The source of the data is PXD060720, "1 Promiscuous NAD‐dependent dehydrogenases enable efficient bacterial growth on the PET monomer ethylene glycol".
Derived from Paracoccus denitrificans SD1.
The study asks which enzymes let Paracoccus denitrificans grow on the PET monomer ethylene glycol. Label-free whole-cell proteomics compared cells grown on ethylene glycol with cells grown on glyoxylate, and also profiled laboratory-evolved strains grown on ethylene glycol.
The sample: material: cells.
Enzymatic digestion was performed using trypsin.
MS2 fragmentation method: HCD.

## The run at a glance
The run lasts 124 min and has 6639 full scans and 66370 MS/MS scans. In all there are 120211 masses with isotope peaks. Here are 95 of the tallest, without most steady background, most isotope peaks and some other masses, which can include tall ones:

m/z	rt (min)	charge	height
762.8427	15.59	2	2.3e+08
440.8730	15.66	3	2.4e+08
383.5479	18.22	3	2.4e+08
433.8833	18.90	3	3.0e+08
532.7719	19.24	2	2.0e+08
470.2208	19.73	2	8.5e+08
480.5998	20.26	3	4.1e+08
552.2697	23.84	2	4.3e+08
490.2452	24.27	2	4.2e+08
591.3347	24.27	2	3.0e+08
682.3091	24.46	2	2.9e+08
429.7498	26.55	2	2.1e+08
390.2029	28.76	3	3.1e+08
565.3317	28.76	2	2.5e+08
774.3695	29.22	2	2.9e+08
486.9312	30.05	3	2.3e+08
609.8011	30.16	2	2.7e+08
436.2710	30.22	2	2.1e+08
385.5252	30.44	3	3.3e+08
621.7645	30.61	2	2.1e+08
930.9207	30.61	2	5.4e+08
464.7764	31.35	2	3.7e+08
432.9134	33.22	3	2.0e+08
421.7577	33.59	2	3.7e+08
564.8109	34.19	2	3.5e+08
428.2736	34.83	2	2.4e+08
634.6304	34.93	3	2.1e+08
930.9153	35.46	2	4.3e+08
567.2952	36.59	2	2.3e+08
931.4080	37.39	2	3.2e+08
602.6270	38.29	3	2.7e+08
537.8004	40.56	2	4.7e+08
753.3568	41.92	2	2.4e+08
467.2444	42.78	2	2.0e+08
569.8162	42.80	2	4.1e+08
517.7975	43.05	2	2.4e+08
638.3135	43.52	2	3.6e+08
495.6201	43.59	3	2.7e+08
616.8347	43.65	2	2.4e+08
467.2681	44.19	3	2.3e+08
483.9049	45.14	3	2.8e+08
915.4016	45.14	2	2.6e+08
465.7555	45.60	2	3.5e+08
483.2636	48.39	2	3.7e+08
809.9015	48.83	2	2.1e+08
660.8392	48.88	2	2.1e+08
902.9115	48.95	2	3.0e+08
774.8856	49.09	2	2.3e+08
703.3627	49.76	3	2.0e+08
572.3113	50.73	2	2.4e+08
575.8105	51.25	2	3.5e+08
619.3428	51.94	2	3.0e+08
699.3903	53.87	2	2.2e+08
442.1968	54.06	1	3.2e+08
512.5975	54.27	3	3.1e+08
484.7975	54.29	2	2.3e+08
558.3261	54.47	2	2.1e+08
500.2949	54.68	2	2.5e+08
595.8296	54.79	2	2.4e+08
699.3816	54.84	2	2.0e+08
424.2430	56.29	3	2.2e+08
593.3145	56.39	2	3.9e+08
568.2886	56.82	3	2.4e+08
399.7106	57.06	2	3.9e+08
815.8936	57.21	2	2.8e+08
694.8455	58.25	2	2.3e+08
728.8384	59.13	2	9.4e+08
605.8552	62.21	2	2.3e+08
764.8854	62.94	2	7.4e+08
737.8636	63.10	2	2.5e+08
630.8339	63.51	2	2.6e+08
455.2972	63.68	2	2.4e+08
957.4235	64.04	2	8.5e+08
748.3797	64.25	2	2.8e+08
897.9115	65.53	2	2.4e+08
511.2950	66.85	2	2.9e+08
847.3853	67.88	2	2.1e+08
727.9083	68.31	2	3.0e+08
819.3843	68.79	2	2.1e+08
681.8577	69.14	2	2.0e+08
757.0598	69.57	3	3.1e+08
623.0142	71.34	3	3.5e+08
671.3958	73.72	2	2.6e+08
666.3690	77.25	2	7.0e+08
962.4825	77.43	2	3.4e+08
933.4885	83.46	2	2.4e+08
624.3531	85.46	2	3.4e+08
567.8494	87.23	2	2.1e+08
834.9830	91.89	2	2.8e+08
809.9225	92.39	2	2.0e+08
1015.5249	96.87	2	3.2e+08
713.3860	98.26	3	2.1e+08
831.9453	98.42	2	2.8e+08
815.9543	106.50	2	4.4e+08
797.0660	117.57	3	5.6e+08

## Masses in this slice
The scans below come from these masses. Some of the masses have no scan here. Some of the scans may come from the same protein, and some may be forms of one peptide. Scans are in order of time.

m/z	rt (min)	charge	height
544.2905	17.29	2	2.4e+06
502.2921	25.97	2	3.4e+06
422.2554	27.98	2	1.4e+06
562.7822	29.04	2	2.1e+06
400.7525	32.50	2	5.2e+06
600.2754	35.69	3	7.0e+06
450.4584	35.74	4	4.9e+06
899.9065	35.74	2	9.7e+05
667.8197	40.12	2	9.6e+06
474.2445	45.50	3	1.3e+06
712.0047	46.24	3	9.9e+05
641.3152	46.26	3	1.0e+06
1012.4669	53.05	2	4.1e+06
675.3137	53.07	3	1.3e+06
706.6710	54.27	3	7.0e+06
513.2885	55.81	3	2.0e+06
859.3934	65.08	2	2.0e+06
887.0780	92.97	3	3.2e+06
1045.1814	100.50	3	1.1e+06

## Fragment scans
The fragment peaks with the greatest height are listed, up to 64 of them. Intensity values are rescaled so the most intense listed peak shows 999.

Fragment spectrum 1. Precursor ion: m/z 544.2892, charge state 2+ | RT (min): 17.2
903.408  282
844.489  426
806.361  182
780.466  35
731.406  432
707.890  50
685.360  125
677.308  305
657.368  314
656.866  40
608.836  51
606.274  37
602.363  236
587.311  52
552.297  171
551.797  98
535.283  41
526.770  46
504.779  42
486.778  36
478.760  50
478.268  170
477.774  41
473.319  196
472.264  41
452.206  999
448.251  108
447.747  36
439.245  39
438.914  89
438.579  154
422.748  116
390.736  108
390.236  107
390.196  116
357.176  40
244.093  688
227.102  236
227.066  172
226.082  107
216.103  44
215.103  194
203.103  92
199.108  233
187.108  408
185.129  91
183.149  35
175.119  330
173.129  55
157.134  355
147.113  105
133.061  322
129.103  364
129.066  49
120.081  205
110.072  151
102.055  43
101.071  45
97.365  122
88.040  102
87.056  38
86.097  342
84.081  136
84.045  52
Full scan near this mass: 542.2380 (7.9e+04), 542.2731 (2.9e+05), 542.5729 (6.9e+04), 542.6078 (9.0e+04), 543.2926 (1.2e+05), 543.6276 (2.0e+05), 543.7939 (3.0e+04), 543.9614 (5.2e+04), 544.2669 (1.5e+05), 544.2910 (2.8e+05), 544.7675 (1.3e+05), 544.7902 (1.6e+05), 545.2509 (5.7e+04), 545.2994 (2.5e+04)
Ranking:
1. DQLEEGIKR | 0.99
Protein: Amidohydrolase (Pden_0610, A1AZM8)
Ion assignments:
84.05  imm(E-H2O)
84.08  imm(K-NH3)
86.10  imm(L/I)
88.04  a1
101.07  imm(Q)
102.06  imm(E)
175.12  y1
226.08  b2-H2O
227.07  b2-NH3
244.09  b2
357.18  b3
422.75  y7^2
473.32  y4
477.77  y8-H2O^2
478.27  y8-NH3^2
486.78  y8^2
535.28  parent-H2O^2
602.36  y5
731.41  y6
844.49  y7

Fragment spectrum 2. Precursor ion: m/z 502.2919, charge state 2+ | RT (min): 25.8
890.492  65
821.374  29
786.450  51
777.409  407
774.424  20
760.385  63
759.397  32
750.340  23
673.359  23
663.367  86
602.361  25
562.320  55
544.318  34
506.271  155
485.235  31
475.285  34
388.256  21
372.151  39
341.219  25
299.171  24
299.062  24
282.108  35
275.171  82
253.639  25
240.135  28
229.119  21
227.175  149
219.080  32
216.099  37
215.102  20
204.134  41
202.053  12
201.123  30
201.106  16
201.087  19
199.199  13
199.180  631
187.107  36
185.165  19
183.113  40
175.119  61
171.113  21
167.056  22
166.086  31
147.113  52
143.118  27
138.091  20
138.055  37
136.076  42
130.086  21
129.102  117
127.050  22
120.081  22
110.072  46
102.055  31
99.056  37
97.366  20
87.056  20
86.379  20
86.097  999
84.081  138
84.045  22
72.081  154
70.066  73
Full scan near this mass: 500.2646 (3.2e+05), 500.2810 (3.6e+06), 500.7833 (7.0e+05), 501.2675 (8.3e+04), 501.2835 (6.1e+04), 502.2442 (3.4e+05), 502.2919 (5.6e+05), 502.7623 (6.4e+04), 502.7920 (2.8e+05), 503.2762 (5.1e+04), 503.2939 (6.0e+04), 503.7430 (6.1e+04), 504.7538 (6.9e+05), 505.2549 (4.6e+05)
Ranking:
1. IINTSSIAGK | 0.99
Protein: Short-chain dehydrogenase/reductase SDR (Pden_0206, A1AYH6)
Ion assignments:
84.08  imm(K-NH3)
86.10  imm(L/I)
87.06  imm(N)
129.10  y1-H2O
130.09  y1-NH3
147.11  y1
183.11  SI-H2O internal
187.11  y2-NH3
199.18  a2
201.12  SI internal
204.13  y2
216.10  NT internal
227.18  b2
275.17  y3
341.22  b3
388.26  y4
475.29  y5
562.32  y6
663.37  y7
759.40  y8-H2O
760.39  y8-NH3
777.41  y8
890.49  y9

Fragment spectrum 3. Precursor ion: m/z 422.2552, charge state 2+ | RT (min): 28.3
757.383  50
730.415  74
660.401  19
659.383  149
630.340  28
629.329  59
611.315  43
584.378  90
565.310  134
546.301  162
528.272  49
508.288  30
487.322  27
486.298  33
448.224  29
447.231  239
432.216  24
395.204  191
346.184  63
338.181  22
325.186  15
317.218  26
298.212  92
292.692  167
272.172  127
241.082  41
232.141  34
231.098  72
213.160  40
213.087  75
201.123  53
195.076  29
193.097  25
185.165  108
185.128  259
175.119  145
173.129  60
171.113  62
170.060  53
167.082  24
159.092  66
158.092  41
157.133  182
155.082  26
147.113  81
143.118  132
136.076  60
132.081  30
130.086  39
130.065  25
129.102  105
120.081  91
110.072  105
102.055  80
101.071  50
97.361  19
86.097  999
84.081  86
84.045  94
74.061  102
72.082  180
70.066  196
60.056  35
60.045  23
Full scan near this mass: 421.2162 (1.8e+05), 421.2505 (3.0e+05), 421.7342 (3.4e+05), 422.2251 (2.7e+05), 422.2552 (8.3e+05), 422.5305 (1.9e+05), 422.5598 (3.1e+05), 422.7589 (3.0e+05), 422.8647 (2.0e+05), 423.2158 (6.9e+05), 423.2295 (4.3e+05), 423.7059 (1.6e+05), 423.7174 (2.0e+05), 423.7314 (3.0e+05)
Ranking:
1. IALVTGGGR | 0.99
Protein: Short-chain dehydrogenase/reductase SDR (Pden_0206, A1AYH6)
Ion assignments:
72.08  imm(V)
74.06  imm(T)
86.10  imm(L/I)
157.13  a2
158.09  y1-NH3
173.13  VT-CO internal
175.12  y1
185.13  b2
185.17  LV-CO internal
201.12  VT internal
213.16  LV internal
232.14  y2
298.21  b3
346.18  y4
447.23  y5
546.30  y6
659.38  y7
730.42  y8

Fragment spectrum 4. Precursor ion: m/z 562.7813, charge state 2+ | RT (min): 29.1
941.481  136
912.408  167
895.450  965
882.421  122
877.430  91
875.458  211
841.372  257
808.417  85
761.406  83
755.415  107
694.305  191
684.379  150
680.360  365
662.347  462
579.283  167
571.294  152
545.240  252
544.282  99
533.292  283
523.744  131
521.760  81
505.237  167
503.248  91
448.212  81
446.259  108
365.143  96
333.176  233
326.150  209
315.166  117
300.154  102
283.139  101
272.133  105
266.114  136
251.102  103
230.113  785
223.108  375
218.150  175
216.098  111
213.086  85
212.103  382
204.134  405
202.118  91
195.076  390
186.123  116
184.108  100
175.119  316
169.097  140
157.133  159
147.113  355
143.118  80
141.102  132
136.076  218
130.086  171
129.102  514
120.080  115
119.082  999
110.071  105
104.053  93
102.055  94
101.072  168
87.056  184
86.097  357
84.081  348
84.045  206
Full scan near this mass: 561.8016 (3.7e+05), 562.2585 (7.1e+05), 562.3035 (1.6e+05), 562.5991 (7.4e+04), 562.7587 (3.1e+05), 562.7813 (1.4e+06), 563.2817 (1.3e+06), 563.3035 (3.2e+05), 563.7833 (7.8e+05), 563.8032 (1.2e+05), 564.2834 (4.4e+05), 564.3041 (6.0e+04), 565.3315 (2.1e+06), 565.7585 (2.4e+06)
Ranking:
1. TQSQFSLEGK | 0.99
Protein: Short-chain dehydrogenase/reductase SDR (Pden_0206, A1AYH6)
Ion assignments:
84.05  imm(E-H2O)
84.08  imm(K-NH3)
86.10  imm(L/I)
101.07  imm(Q)
102.06  imm(E)
120.08  imm(F)
129.10  y1-H2O
130.09  y1-NH3
147.11  y1
186.12  y2-H2O
202.12  a2
204.13  y2
212.10  b2-H2O
213.09  b2-NH3
230.11  b2
300.15  LEG internal
315.17  y3-H2O
333.18  y3
446.26  y4
503.25  y9-H2O^2
533.29  y5
662.35  y6-H2O
680.36  y6
808.42  y7
895.45  y8
Another precursor seems to contribute: NPAFDETMAK, charge 2, m/z 562.26; its peaks: y2 218.15, b3 283.14, y5 579.28, y6 694.31, y7 841.37, y8 912.41

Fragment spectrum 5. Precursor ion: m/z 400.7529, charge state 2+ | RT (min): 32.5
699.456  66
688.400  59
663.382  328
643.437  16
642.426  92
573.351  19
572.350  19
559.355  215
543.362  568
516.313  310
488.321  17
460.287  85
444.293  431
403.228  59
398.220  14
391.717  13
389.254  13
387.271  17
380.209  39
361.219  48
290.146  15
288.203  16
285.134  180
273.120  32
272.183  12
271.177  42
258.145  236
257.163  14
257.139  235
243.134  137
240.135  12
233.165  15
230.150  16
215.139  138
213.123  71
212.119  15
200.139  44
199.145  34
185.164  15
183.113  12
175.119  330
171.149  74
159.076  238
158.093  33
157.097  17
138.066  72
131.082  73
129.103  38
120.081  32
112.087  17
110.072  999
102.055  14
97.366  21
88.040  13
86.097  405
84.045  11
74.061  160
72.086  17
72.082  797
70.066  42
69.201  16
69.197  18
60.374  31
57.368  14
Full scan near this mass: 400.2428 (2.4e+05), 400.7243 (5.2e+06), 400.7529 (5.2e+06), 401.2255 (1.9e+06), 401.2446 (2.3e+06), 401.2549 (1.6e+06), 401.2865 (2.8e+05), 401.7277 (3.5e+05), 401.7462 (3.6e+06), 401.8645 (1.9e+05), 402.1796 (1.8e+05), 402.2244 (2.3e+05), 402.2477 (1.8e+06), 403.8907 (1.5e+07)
Ranking:
1. TGVVGVIR | 0.98
Protein: Amidohydrolase (Pden_0610, A1AZM8)
Ion assignments:
72.08  imm(V)
74.06  a1
86.10  imm(L/I)
112.09  imm(R-NH3)
129.10  GV-CO internal
131.08  a2
157.10  GV internal
158.09  y1-NH3
159.08  b2
171.15  VV-CO internal
175.12  y1
199.15  VV internal
230.15  a3
240.14  b3-H2O
258.15  b3
271.18  y2-NH3
272.18  y5^2
288.20  y2
387.27  y3
444.29  y4
543.36  y5
642.43  y6
699.46  y7
Another precursor seems to contribute: LEVVSVR, charge 2, m/z 401.24; its peaks: b2 243.13, y3 361.22, y4 460.29, y5 559.36, y6 688.40

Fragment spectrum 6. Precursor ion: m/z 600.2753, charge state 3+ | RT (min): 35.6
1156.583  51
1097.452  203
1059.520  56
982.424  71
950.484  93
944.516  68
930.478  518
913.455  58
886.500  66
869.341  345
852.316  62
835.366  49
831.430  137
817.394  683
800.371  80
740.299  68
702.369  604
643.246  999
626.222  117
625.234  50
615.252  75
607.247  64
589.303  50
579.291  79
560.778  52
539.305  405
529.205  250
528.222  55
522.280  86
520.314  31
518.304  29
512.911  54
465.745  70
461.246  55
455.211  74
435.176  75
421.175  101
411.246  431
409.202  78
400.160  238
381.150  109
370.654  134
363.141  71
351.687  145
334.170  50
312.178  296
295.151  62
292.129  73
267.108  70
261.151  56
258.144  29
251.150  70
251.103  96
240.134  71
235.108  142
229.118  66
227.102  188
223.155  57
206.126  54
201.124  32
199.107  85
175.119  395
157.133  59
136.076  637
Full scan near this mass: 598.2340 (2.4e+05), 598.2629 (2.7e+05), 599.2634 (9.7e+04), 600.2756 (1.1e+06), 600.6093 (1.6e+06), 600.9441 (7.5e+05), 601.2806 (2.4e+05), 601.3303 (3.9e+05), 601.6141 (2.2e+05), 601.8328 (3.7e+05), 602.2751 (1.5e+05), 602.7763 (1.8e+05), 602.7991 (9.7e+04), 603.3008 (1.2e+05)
Ranking:
1. DFHENPELDYQVHR | 0.99
Protein: Amidohydrolase (Pden_0610, A1AZM8)
Ion assignments:
136.08  imm(Y)
175.12  y1
199.11  PE-CO internal
201.12  LD-CO internal
206.13  y3^2
227.10  PE internal
229.12  LD internal
235.11  a2
267.11  HE internal
292.13  YQ internal
295.15  y2-NH3
312.18  y2
351.69  y5^2
363.14  HEN-H2O internal
370.65  b6^2
381.15  HEN internal
400.16  b3
409.20  y6^2
411.25  y3
435.18  b7^2
455.21  PELD internal
465.75  y7^2
512.91  y12^3
522.28  y4-NH3
528.22  FHEN internal
529.21  b4
539.31  y4
615.25  a5
625.23  b5-H2O
626.22  b5-NH3
643.25  b5
702.37  y5
740.30  b6
800.37  y6-NH3
817.39  y6
852.32  b7-NH3
869.34  b7
913.46  y7-NH3
930.48  y7
982.42  b8
1059.52  y8
1097.45  b9
1156.58  y9

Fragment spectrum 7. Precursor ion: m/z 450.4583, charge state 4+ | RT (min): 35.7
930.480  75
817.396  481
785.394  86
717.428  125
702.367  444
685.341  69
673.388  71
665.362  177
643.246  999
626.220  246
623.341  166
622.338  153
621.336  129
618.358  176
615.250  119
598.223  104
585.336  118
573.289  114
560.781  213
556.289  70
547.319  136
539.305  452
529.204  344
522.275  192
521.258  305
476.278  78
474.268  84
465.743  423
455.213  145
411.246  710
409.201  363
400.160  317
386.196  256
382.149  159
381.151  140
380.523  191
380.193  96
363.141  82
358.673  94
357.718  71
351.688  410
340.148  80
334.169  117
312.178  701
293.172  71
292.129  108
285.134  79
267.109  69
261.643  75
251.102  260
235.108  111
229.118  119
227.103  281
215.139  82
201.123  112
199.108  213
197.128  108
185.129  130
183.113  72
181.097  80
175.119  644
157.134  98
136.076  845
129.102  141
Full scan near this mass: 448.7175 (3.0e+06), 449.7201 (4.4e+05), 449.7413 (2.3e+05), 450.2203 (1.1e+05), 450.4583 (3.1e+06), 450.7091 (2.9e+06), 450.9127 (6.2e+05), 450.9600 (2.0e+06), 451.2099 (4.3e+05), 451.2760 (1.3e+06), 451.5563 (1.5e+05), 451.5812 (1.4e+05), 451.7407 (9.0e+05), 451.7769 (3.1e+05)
Same neutral mass as scan 6, at another charge and at about the same time. The peaks in common include scan 6's y3, y4, y5, y5^2, y6, y6^2, y7 and y7^2.
Ranking:
1. DFHENPELDYQVHR | 0.99
Protein: Amidohydrolase (Pden_0610, A1AZM8)
Ion assignments:
136.08  imm(Y)
175.12  y1
199.11  PE-CO internal
201.12  LD-CO internal
227.10  PE internal
229.12  LD internal
235.11  a2
261.64  y4-NH3^2
267.11  HE internal
285.13  FH internal
292.13  YQ internal
312.18  y2
351.69  y5^2
363.14  HEN-H2O internal
381.15  HEN internal
382.15  b3-H2O
386.20  y9^3
400.16  b3
409.20  y6^2
411.25  y3
455.21  PELD internal
465.74  y7^2
521.26  y8-H2O^2
522.28  y4-NH3
529.20  b4
539.31  y4
615.25  a5
626.22  b5-NH3
643.25  b5
685.34  y5-NH3
702.37  y5
817.40  y6
930.48  y7

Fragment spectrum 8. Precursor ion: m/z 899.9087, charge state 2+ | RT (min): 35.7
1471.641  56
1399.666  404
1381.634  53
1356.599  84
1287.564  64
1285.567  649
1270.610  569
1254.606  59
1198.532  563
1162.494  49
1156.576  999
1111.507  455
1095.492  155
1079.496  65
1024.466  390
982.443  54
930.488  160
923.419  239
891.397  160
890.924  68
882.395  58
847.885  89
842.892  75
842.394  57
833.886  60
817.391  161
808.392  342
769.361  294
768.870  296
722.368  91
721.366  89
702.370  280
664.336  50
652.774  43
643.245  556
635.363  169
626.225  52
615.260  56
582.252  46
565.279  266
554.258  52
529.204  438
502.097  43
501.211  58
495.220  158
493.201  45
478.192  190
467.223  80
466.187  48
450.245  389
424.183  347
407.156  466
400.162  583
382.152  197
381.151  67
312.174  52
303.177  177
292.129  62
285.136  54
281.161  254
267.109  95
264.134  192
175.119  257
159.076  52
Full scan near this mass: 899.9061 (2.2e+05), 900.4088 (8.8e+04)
Same neutral mass as scan 6, at another charge and at about the same time. Shared peaks include that scan's b5, b8, y1, y2, y5, y6, y7 and y9.
Ranking:
1. DFHENPELDYQVHR | 0.99
Protein: Amidohydrolase (Pden_0610, A1AZM8)
Ion assignments:
175.12  y1
264.13  YQ-CO internal
267.11  HE internal
285.14  FH internal
292.13  YQ internal
312.17  y2
381.15  HEN internal
382.15  b3-H2O
400.16  b3
407.16  DYQ internal
501.21  a4
529.20  b4
626.23  b5-NH3
643.25  b5
702.37  y5
768.87  y12^2
817.39  y6
833.89  y13-NH3^2
842.39  y13^2
842.89  y13^2+i
891.40  parent-NH3^2
930.49  y7
982.44  b8
1156.58  y9
1270.61  y10
1381.63  y11-H2O
1399.67  y11

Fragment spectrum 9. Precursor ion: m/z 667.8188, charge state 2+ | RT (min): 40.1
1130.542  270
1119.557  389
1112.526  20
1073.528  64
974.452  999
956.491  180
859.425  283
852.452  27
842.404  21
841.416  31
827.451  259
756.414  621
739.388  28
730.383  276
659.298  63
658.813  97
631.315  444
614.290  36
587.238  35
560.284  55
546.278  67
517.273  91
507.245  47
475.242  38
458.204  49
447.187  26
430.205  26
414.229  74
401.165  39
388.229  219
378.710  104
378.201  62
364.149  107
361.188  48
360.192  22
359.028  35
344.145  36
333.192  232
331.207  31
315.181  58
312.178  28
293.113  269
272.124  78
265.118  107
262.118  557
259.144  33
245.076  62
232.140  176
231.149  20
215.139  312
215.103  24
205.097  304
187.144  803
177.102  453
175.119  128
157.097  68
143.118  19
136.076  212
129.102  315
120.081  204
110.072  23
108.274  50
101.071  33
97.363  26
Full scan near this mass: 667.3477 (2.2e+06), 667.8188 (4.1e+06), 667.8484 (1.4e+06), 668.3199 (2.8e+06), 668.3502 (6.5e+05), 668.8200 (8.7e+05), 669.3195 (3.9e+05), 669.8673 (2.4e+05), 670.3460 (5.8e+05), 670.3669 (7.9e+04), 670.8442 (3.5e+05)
Ranking:
1. GFGVDEVNEGVGR | 0.99
Protein: Amidohydrolase (Pden_0610, A1AZM8)
Ion assignments:
120.08  imm(F)
129.10  GV-CO internal
157.10  GV internal
175.12  y1
177.10  a2
205.10  b2
215.10  VD internal
232.14  y2
245.08  DE internal
262.12  b3
272.12  GVD internal
331.21  y3
333.19  a4
344.15  VDE internal
361.19  b4
388.23  y4
401.17  GVDE internal
458.20  b5-H2O
517.27  y5
614.29  y6-NH3
631.32  y6
658.81  parent-H2O^2
730.38  y7
841.42  y8-H2O
842.40  y8-NH3
859.43  y8
974.45  y9
1073.53  y10
1112.53  y11-H2O
1130.54  y11
Another precursor seems to contribute: TIYEAPLAYHR, charge 2, m/z 667.35; its peaks: b2 215.14, y2 312.18, b3 378.20, y3 475.24, b4 507.25, y4 546.28, y6 756.41, y7 827.45, y8 956.49, y9 1119.56

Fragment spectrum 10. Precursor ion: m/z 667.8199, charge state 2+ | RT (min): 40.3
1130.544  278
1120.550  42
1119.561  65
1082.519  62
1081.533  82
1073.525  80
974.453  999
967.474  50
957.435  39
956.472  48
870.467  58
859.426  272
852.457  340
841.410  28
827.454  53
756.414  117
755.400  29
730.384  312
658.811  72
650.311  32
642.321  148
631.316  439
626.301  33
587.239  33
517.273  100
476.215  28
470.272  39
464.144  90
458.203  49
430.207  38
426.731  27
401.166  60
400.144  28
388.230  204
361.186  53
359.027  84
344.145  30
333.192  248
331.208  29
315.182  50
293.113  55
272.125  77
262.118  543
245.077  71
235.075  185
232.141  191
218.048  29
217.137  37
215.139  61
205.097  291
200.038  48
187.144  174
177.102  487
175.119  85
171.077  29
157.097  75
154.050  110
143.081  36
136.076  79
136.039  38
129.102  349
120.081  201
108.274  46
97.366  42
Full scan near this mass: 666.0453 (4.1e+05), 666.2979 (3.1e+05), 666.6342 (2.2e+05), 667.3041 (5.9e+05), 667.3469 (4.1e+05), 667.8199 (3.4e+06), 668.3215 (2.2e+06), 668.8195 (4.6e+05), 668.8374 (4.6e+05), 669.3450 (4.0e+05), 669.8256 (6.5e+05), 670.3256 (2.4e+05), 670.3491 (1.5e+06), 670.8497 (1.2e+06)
The same precursor as scan 9 and at about the same time. Shared peaks include that scan's y4, y5, y6, y7, y8, y9, y10 and y11.
Ranking:
1. GFGVDEVNEGVGR | 0.99
Protein: Amidohydrolase (Pden_0610, A1AZM8)
Ion assignments:
120.08  imm(F)
129.10  GV-CO internal
157.10  GV internal
175.12  y1
177.10  a2
205.10  b2
232.14  y2
245.08  DE internal
262.12  b3
272.13  GVD internal
331.21  y3
333.19  a4
344.15  VDE internal
361.19  b4
388.23  y4
401.17  GVDE internal
458.20  b5-H2O
476.22  b5
517.27  y5
631.32  y6
658.81  parent-H2O^2
730.38  y7
841.41  y8-H2O
859.43  y8
957.44  y9-NH3
974.45  y9
1073.53  y10
1130.54  y11

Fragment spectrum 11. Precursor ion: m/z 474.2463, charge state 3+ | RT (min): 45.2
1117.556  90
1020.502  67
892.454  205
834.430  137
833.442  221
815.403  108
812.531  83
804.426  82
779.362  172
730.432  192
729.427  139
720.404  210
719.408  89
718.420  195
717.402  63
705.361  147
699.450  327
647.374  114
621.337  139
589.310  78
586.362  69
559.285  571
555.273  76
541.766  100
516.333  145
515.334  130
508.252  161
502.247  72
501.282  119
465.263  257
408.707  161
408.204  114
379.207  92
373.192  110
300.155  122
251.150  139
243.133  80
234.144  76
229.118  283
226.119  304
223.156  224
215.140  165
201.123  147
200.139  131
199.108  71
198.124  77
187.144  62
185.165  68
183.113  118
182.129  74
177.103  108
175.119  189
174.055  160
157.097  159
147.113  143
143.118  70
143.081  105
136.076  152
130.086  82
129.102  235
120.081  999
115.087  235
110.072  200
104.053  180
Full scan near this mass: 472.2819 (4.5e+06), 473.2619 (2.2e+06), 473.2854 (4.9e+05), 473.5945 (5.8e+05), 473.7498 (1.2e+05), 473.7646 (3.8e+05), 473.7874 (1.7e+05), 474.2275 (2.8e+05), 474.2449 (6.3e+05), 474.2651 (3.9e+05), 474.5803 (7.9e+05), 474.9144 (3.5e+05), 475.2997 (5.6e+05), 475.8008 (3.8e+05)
Ranking:
1. VGFPQLSHYSASK | 0.99
Protein: Short-chain dehydrogenase/reductase SDR (Pden_0206, A1AYH6)
Ion assignments:
110.07  imm(H)
120.08  imm(F)
129.10  a2
130.09  y1-NH3
136.08  imm(Y)
147.11  y1
157.10  b2
234.14  y2
373.19  y10^3
502.25  y9-NH3^2
555.27  y5
559.29  y10^2
779.36  y7
892.45  y8
1020.50  y9
1117.56  y10

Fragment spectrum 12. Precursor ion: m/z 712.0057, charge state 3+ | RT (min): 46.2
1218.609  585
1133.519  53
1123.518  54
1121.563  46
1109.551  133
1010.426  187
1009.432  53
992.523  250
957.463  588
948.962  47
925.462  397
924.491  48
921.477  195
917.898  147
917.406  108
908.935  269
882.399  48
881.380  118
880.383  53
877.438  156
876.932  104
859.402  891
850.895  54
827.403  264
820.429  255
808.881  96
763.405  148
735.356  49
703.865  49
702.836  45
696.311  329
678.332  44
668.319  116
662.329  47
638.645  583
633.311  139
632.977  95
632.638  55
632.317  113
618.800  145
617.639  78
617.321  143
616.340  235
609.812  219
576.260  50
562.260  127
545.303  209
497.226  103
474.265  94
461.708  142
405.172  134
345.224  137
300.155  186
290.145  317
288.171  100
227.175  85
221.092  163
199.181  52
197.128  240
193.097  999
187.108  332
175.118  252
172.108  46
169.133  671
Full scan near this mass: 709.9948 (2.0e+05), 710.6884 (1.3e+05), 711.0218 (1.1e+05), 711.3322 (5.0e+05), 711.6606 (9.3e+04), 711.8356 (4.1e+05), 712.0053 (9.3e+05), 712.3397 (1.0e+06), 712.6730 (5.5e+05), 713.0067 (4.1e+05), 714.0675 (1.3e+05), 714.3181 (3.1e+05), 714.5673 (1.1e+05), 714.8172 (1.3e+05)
Ranking:
1. GYPVTM[Oxidation]NHPEATGFAAEVAR | 0.99
Protein: Amidohydrolase (Pden_0610, A1AZM8)
Ion assignments:
169.13  PV-CO internal
175.12  y1
193.10  a2
197.13  PV internal
221.09  b2
290.15  a3
300.16  AEV internal
345.22  y3
474.27  y4
545.30  y5
609.81  y12^2
616.34  y6
638.65  y18^3
678.33  y13^2
696.31  PVTM[Oxidation]NH internal
735.36  y14^2
763.41  y7
808.88  y15^2
820.43  y8
827.40  y16-CH4SO^2
850.90  y16-NH3^2
859.40  y16^2
876.93  y17-CH4SO^2
877.44  y17-CH4SO^2+i
908.94  y17^2
921.48  y9
925.46  y18-CH4SO^2
957.46  y18^2
992.52  y10
1121.56  y11
1218.61  y12

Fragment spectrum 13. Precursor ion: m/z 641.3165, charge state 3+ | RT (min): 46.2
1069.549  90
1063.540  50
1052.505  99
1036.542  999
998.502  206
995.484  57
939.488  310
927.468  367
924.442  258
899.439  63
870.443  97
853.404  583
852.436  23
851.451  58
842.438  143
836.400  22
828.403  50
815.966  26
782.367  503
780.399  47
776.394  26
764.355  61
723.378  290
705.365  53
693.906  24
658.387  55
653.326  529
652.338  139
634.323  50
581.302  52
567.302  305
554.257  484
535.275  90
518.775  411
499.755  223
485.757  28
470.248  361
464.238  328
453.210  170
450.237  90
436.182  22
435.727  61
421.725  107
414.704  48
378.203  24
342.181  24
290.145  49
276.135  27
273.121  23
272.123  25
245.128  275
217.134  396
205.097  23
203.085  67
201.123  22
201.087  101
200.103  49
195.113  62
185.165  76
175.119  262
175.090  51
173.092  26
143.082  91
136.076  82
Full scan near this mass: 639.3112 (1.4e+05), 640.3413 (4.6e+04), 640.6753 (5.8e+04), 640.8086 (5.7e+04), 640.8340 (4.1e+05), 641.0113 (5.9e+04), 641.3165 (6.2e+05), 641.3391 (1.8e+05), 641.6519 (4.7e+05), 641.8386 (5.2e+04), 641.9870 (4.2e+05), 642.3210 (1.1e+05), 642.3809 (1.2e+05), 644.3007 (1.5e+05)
Ranking:
1. VATHTAAAFGAAAEVTYDR | 0.99
Protein: Amidohydrolase (Pden_0610, A1AZM8)
Ion assignments:
136.08  imm(Y)
143.08  AA internal
173.09  AT internal
175.12  y1
200.10  GAA internal
201.09  AE internal
201.12  VT internal
205.10  FG internal
272.12  AAE internal
273.12  y2-NH3
276.14  AFG internal
290.15  y2
435.73  b9^2
436.18  y3-NH3
453.21  y3
464.24  b10^2
499.76  b11^2
535.28  b12^2
554.26  y4
581.30  b6
652.34  b7
653.33  y5
705.37  b8-H2O
723.38  b8
764.36  y6-H2O
782.37  y6
852.44  b9-H2O
853.40  y7
870.44  b9
924.44  y8
927.47  b10
995.48  y9
998.50  b11
1052.51  y10
1069.55  b12

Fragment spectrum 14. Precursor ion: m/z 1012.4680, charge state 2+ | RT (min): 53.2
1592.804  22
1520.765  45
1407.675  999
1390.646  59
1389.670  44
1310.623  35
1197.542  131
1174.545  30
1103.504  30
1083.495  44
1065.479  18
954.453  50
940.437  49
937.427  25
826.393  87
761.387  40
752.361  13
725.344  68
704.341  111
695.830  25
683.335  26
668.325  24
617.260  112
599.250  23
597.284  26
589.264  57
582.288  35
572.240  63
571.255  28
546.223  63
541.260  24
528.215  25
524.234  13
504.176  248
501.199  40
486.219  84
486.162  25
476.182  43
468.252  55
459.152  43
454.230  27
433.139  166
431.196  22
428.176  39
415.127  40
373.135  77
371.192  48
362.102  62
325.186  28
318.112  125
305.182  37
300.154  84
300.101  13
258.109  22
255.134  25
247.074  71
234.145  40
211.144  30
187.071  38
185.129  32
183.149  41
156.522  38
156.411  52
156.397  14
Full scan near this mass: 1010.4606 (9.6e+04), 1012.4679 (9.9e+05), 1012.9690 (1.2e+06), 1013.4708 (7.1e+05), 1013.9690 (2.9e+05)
Ranking:
1. ADMDALPINEQTGAEYASK | 0.99
Protein: Amidohydrolase (Pden_0610, A1AZM8)
Ion assignments:
183.15  LP-CO internal
185.13  AL internal
187.07  b2
211.14  LP internal
234.15  y2
247.07  DM internal
258.11  EQ internal
300.10  b3-H2O
300.15  DAL internal
305.18  y3
318.11  b3
325.19  PIN internal
362.10  DMD internal
415.13  b4-H2O
431.20  MDAL internal
433.14  b4
454.23  PINE internal
476.18  a5
486.16  b5-H2O
504.18  b5
582.29  PINEQ internal
589.26  a6
597.28  y5
599.25  b6-H2O
617.26  b6
668.33  y6
683.34  PINEQT internal
695.83  y13-NH3^2
704.34  y13^2
725.34  y7
826.39  y8
937.43  y9-NH3
954.45  y9
1065.48  y10-H2O
1083.50  y10
1197.54  y11
1310.62  y12
1389.67  y13-H2O
1390.65  y13-NH3
1407.68  y13
1520.77  y14

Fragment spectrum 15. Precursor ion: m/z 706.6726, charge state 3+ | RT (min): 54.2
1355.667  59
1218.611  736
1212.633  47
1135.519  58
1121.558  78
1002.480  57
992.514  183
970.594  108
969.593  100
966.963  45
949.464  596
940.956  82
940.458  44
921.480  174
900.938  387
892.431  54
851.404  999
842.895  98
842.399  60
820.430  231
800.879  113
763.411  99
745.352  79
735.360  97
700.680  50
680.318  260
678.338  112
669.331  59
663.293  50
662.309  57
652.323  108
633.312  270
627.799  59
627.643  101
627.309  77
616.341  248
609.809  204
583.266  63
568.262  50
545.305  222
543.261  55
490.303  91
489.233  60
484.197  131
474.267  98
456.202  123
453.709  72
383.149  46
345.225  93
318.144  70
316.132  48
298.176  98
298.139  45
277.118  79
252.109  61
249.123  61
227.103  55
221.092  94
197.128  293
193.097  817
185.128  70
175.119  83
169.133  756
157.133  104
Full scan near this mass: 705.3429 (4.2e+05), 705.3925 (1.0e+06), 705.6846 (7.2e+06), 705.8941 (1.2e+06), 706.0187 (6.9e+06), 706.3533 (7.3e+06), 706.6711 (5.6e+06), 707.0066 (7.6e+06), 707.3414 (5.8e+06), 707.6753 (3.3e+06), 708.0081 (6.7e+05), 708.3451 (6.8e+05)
Against scan 12, the neutral mass is about 16.00 Da lighter. Recurring here: scan 12's y8, y9, y10, y11, y12, y12^2, y13^2 and y14^2. Shifted by that mass, divided by the ion's charge: scan 12's y15^2 to 800.88, y16^2 to 851.40, y17^2 to 900.94, y18^2 to 949.46, y18^3 to 633.31.
Ranking:
1. GYPVTMNHPEATGFAAEVAR | 0.99
Protein: Amidohydrolase (Pden_0610, A1AZM8)
Ion assignments:
169.13  PV-CO internal
175.12  y1
193.10  a2
197.13  PV internal
221.09  b2
227.10  PE internal
252.11  NH internal
298.14  PEA internal
298.18  PVT internal
318.14  b3
345.23  y3
383.15  MNH internal
474.27  y4
484.20  TMNH internal
543.26  PVTMN internal
545.31  y5
609.81  y12^2
616.34  y6
633.31  y18^3
669.33  y13-H2O^2
678.34  y13^2
680.32  PVTMNH internal
735.36  y14^2
763.41  y7
800.88  y15^2
820.43  y8
842.40  y16-H2O^2
842.90  y16-NH3^2
851.40  y16^2
892.43  y17-NH3^2
900.94  y17^2
921.48  y9
940.46  y18-H2O^2
940.96  y18-NH3^2
949.46  y18^2
992.51  y10
1121.56  y11
1218.61  y12
1355.67  y13

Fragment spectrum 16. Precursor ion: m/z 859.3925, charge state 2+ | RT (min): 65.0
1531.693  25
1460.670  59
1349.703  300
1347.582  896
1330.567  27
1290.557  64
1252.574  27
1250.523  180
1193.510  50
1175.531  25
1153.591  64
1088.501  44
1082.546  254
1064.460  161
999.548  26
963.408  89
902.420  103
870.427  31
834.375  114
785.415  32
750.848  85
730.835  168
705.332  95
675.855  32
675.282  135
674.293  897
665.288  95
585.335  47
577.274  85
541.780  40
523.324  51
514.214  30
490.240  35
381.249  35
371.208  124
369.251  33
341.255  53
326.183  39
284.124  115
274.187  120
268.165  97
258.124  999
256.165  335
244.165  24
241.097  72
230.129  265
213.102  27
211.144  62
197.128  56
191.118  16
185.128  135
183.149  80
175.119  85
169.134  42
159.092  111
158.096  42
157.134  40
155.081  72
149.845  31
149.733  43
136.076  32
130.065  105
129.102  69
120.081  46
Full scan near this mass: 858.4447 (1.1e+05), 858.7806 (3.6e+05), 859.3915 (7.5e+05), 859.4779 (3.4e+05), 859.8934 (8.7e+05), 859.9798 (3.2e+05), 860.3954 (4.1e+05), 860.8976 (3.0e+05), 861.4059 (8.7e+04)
Ranking:
1. WALPGETEEQSWER | 0.99
Protein: Short-chain dehydrogenase/reductase SDR (Pden_0206, A1AYH6)
Ion assignments:
155.08  PG internal
157.13  AL-CO internal
159.09  imm(W)
175.12  y1
183.15  LP-CO internal
185.13  AL internal
211.14  LP internal
230.13  a2
258.12  b2
268.17  LPG internal
284.12  PGE internal
371.21  b3
490.24  y3
514.21  PGETE internal
577.27  y4
665.29  y11-H2O^2
674.29  y11^2
705.33  y5
730.84  y12^2
834.38  y6
963.41  y7
1064.46  y8
1193.51  y9
1250.52  y10
1330.57  y11-NH3
1347.58  y11
1460.67  y12
1531.69  y13

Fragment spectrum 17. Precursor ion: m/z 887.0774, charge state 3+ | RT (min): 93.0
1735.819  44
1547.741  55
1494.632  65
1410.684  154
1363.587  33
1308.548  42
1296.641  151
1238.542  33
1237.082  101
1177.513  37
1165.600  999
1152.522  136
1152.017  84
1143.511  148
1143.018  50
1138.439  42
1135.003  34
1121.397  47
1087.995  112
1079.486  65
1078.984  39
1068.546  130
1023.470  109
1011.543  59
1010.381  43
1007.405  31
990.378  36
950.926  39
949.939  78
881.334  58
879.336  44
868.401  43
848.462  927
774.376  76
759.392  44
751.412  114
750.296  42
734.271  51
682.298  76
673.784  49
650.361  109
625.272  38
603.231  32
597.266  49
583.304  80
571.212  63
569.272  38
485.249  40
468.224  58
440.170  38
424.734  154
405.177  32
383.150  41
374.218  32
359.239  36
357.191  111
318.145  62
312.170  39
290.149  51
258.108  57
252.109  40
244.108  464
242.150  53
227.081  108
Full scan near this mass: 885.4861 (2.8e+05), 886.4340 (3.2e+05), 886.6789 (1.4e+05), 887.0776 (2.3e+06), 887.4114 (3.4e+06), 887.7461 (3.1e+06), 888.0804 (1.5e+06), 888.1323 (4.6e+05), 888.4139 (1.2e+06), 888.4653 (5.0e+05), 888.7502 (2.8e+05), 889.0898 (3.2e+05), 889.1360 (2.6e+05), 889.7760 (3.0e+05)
Ranking:
1. WGIQEFYGMHNMPGYPTGSFAIR | 0.99
Protein: Amidohydrolase (Pden_0610, A1AZM8)
Ion assignments:
242.15  IQ internal
244.11  b2
252.11  HN internal
258.11  QE internal
318.15  PGY internal
357.19  b3
359.24  y3
383.15  MHN internal
405.18  QEF internal
424.73  y8^2
440.17  GMHN internal
468.22  b4-NH3
485.25  b4
583.30  y11^2
597.27  b5-NH3
625.27  b10^2
650.36  y6
673.78  b11-NH3^2
682.30  b11^2
751.41  y7
774.38  y14^2
848.46  y8
868.40  y16^2
949.94  y17^2
1023.47  y18^2
1068.55  y10
1078.98  y19-H2O^2
1079.49  y19-NH3^2
1088.00  y19^2
1143.02  y20-H2O^2
1143.51  y20-NH3^2
1152.02  y20^2
1152.52  y20^2+i
1165.60  y11
1177.51  b21-H2O^2
1237.08  y22^2
1296.64  y12
1363.59  b11
1410.68  y13
1494.63  b12
1547.74  y14
1735.82  y16

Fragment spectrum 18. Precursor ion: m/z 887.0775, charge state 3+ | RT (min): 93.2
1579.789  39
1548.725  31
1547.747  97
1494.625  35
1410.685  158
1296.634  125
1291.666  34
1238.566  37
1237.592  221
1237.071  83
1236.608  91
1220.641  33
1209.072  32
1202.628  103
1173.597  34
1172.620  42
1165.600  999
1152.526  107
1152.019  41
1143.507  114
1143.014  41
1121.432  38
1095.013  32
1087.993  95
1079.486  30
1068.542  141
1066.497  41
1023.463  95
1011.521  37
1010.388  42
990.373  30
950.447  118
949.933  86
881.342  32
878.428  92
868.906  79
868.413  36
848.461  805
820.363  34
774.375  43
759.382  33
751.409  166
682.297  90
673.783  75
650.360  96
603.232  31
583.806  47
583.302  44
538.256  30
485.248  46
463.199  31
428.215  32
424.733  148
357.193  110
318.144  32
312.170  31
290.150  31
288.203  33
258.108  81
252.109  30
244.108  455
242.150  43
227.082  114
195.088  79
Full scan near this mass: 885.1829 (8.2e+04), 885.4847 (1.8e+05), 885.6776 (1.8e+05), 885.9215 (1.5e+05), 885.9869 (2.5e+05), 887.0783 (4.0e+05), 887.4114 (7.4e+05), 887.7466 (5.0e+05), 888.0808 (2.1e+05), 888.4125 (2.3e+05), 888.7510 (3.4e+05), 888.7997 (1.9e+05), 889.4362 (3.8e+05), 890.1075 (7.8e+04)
The same precursor as scan 17 and at about the same time. Recurring here: scan 17's y14, y14^2, y16^2, y17^2, y18^2, y19^2, y20^2 and y22^2.
Ranking:
1. WGIQEFYGMHNMPGYPTGSFAIR | 0.99
Protein: Amidohydrolase (Pden_0610, A1AZM8)
Ion assignments:
242.15  IQ internal
244.11  b2
252.11  HN internal
258.11  QE internal
288.20  y2
318.14  PGY internal
357.19  b3
424.73  y8^2
428.22  GIQE internal
485.25  b4
583.30  y11^2
583.81  y11^2+i
650.36  y6
673.78  b11-NH3^2
682.30  b11^2
751.41  y7
774.38  y14^2
848.46  y8
868.41  y16^2
949.93  y17^2
1011.52  y9
1023.46  y18^2
1068.54  y10
1079.49  y19-NH3^2
1087.99  y19^2
1143.01  y20-H2O^2
1143.51  y20-NH3^2
1152.02  y20^2
1152.53  y20^2+i
1165.60  y11
1237.07  y22^2
1296.63  y12
1410.69  y13
1494.63  b12
1547.75  y14

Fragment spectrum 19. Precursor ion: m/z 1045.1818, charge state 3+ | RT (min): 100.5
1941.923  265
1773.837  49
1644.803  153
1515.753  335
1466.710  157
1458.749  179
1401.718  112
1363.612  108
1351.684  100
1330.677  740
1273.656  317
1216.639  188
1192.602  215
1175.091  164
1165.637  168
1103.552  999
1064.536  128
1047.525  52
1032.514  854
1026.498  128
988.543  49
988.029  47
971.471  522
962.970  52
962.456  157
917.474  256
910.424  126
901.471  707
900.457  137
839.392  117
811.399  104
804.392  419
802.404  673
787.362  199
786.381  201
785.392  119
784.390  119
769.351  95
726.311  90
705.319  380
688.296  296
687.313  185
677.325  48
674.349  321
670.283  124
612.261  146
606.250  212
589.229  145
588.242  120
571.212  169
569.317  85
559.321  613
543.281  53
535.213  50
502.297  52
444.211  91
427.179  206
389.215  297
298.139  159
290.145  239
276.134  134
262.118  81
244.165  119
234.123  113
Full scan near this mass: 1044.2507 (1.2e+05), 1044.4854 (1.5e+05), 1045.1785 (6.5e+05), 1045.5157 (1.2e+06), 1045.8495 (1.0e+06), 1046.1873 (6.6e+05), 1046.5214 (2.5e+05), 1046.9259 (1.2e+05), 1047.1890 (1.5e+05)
Ranking:
1. NFDGTAVVIFQPAEEGGAGGLAMVQDGLVDR | 0.99
Protein: Amidohydrolase (Pden_0610, A1AZM8)
Ion assignments:
234.12  a2
262.12  b2
276.13  FQ internal
290.15  y2
298.14  PAE internal
389.22  y3
427.18  PAEE internal
502.30  y4
535.21  b5
543.28  y10-H2O^2
559.32  y5
588.24  b6-H2O
589.23  b6-NH3
606.25  b6
674.35  y6
677.33  a7
687.31  b7-H2O
688.30  b7-NH3
705.32  b7
784.39  y7-H2O
785.39  y7-H2O+i
786.38  b8-H2O
787.36  b8-NH3
802.40  y7
804.39  b8
900.46  b9-NH3
901.47  y8
917.47  b9
962.46  y20-H2O^2
962.97  y20-NH3^2
971.47  y20^2
1026.50  y21-H2O^2
1032.51  y9
1047.53  b10-NH3
1064.54  b10
1103.55  y10
1192.60  b11
1216.64  y11
1273.66  y12
1330.68  y13
1401.72  y14
1458.75  y15
1515.75  y16
1644.80  y17
1773.84  y18
1941.92  y20

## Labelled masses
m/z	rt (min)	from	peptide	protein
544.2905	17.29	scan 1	DQLEEGIKR	Amidohydrolase (A1AZM8)
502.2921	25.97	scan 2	IINTSSIAGK	Short-chain dehydrogenase/reductase SDR (A1AYH6)
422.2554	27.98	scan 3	IALVTGGGR	Short-chain dehydrogenase/reductase SDR (A1AYH6)
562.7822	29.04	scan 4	TQSQFSLEGK	Short-chain dehydrogenase/reductase SDR (A1AYH6)
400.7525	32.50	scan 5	TGVVGVIR	Amidohydrolase (A1AZM8)
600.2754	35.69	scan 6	DFHENPELDYQVHR	Amidohydrolase (A1AZM8)
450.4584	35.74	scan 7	DFHENPELDYQVHR	Amidohydrolase (A1AZM8)
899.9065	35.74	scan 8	DFHENPELDYQVHR	Amidohydrolase (A1AZM8)
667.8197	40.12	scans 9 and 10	GFGVDEVNEGVGR	Amidohydrolase (A1AZM8)
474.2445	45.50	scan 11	VGFPQLSHYSASK	Short-chain dehydrogenase/reductase SDR (A1AYH6)
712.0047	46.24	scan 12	GYPVTM[Oxidation]NHPEATGFAAEVAR	Amidohydrolase (A1AZM8)
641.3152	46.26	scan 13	VATHTAAAFGAAAEVTYDR	Amidohydrolase (A1AZM8)
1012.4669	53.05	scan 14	ADMDALPINEQTGAEYASK	Amidohydrolase (A1AZM8)
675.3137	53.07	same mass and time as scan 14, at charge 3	ADMDALPINEQTGAEYASK	Amidohydrolase (A1AZM8)
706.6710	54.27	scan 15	GYPVTMNHPEATGFAAEVAR	Amidohydrolase (A1AZM8)
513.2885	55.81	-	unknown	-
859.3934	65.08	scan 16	WALPGETEEQSWER	Short-chain dehydrogenase/reductase SDR (A1AYH6)
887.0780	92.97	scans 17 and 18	WGIQEFYGMHNMPGYPTGSFAIR	Amidohydrolase (A1AZM8)
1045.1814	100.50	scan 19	NFDGTAVVIFQPAEEGGAGGLAMVQDGLVDR	Amidohydrolase (A1AZM8)

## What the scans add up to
- Scans 1, 5, 6, 7, 8, 9, 10, 12, 13, 14, 15, 17, 18 and 19: 9 peptides of Amidohydrolase (Pden_0610, A1AZM8). These scans cover residues 20-33, 44-64, 78-96, 125-178 and 270-317 of its 389 residues.
- Scans 2, 3, 4, 11 and 16: 5 peptides of Short-chain dehydrogenase/reductase SDR (Pden_0206, A1AYH6). These scans cover residues 2-20, 141-163 and 207-220 of its 263 residues.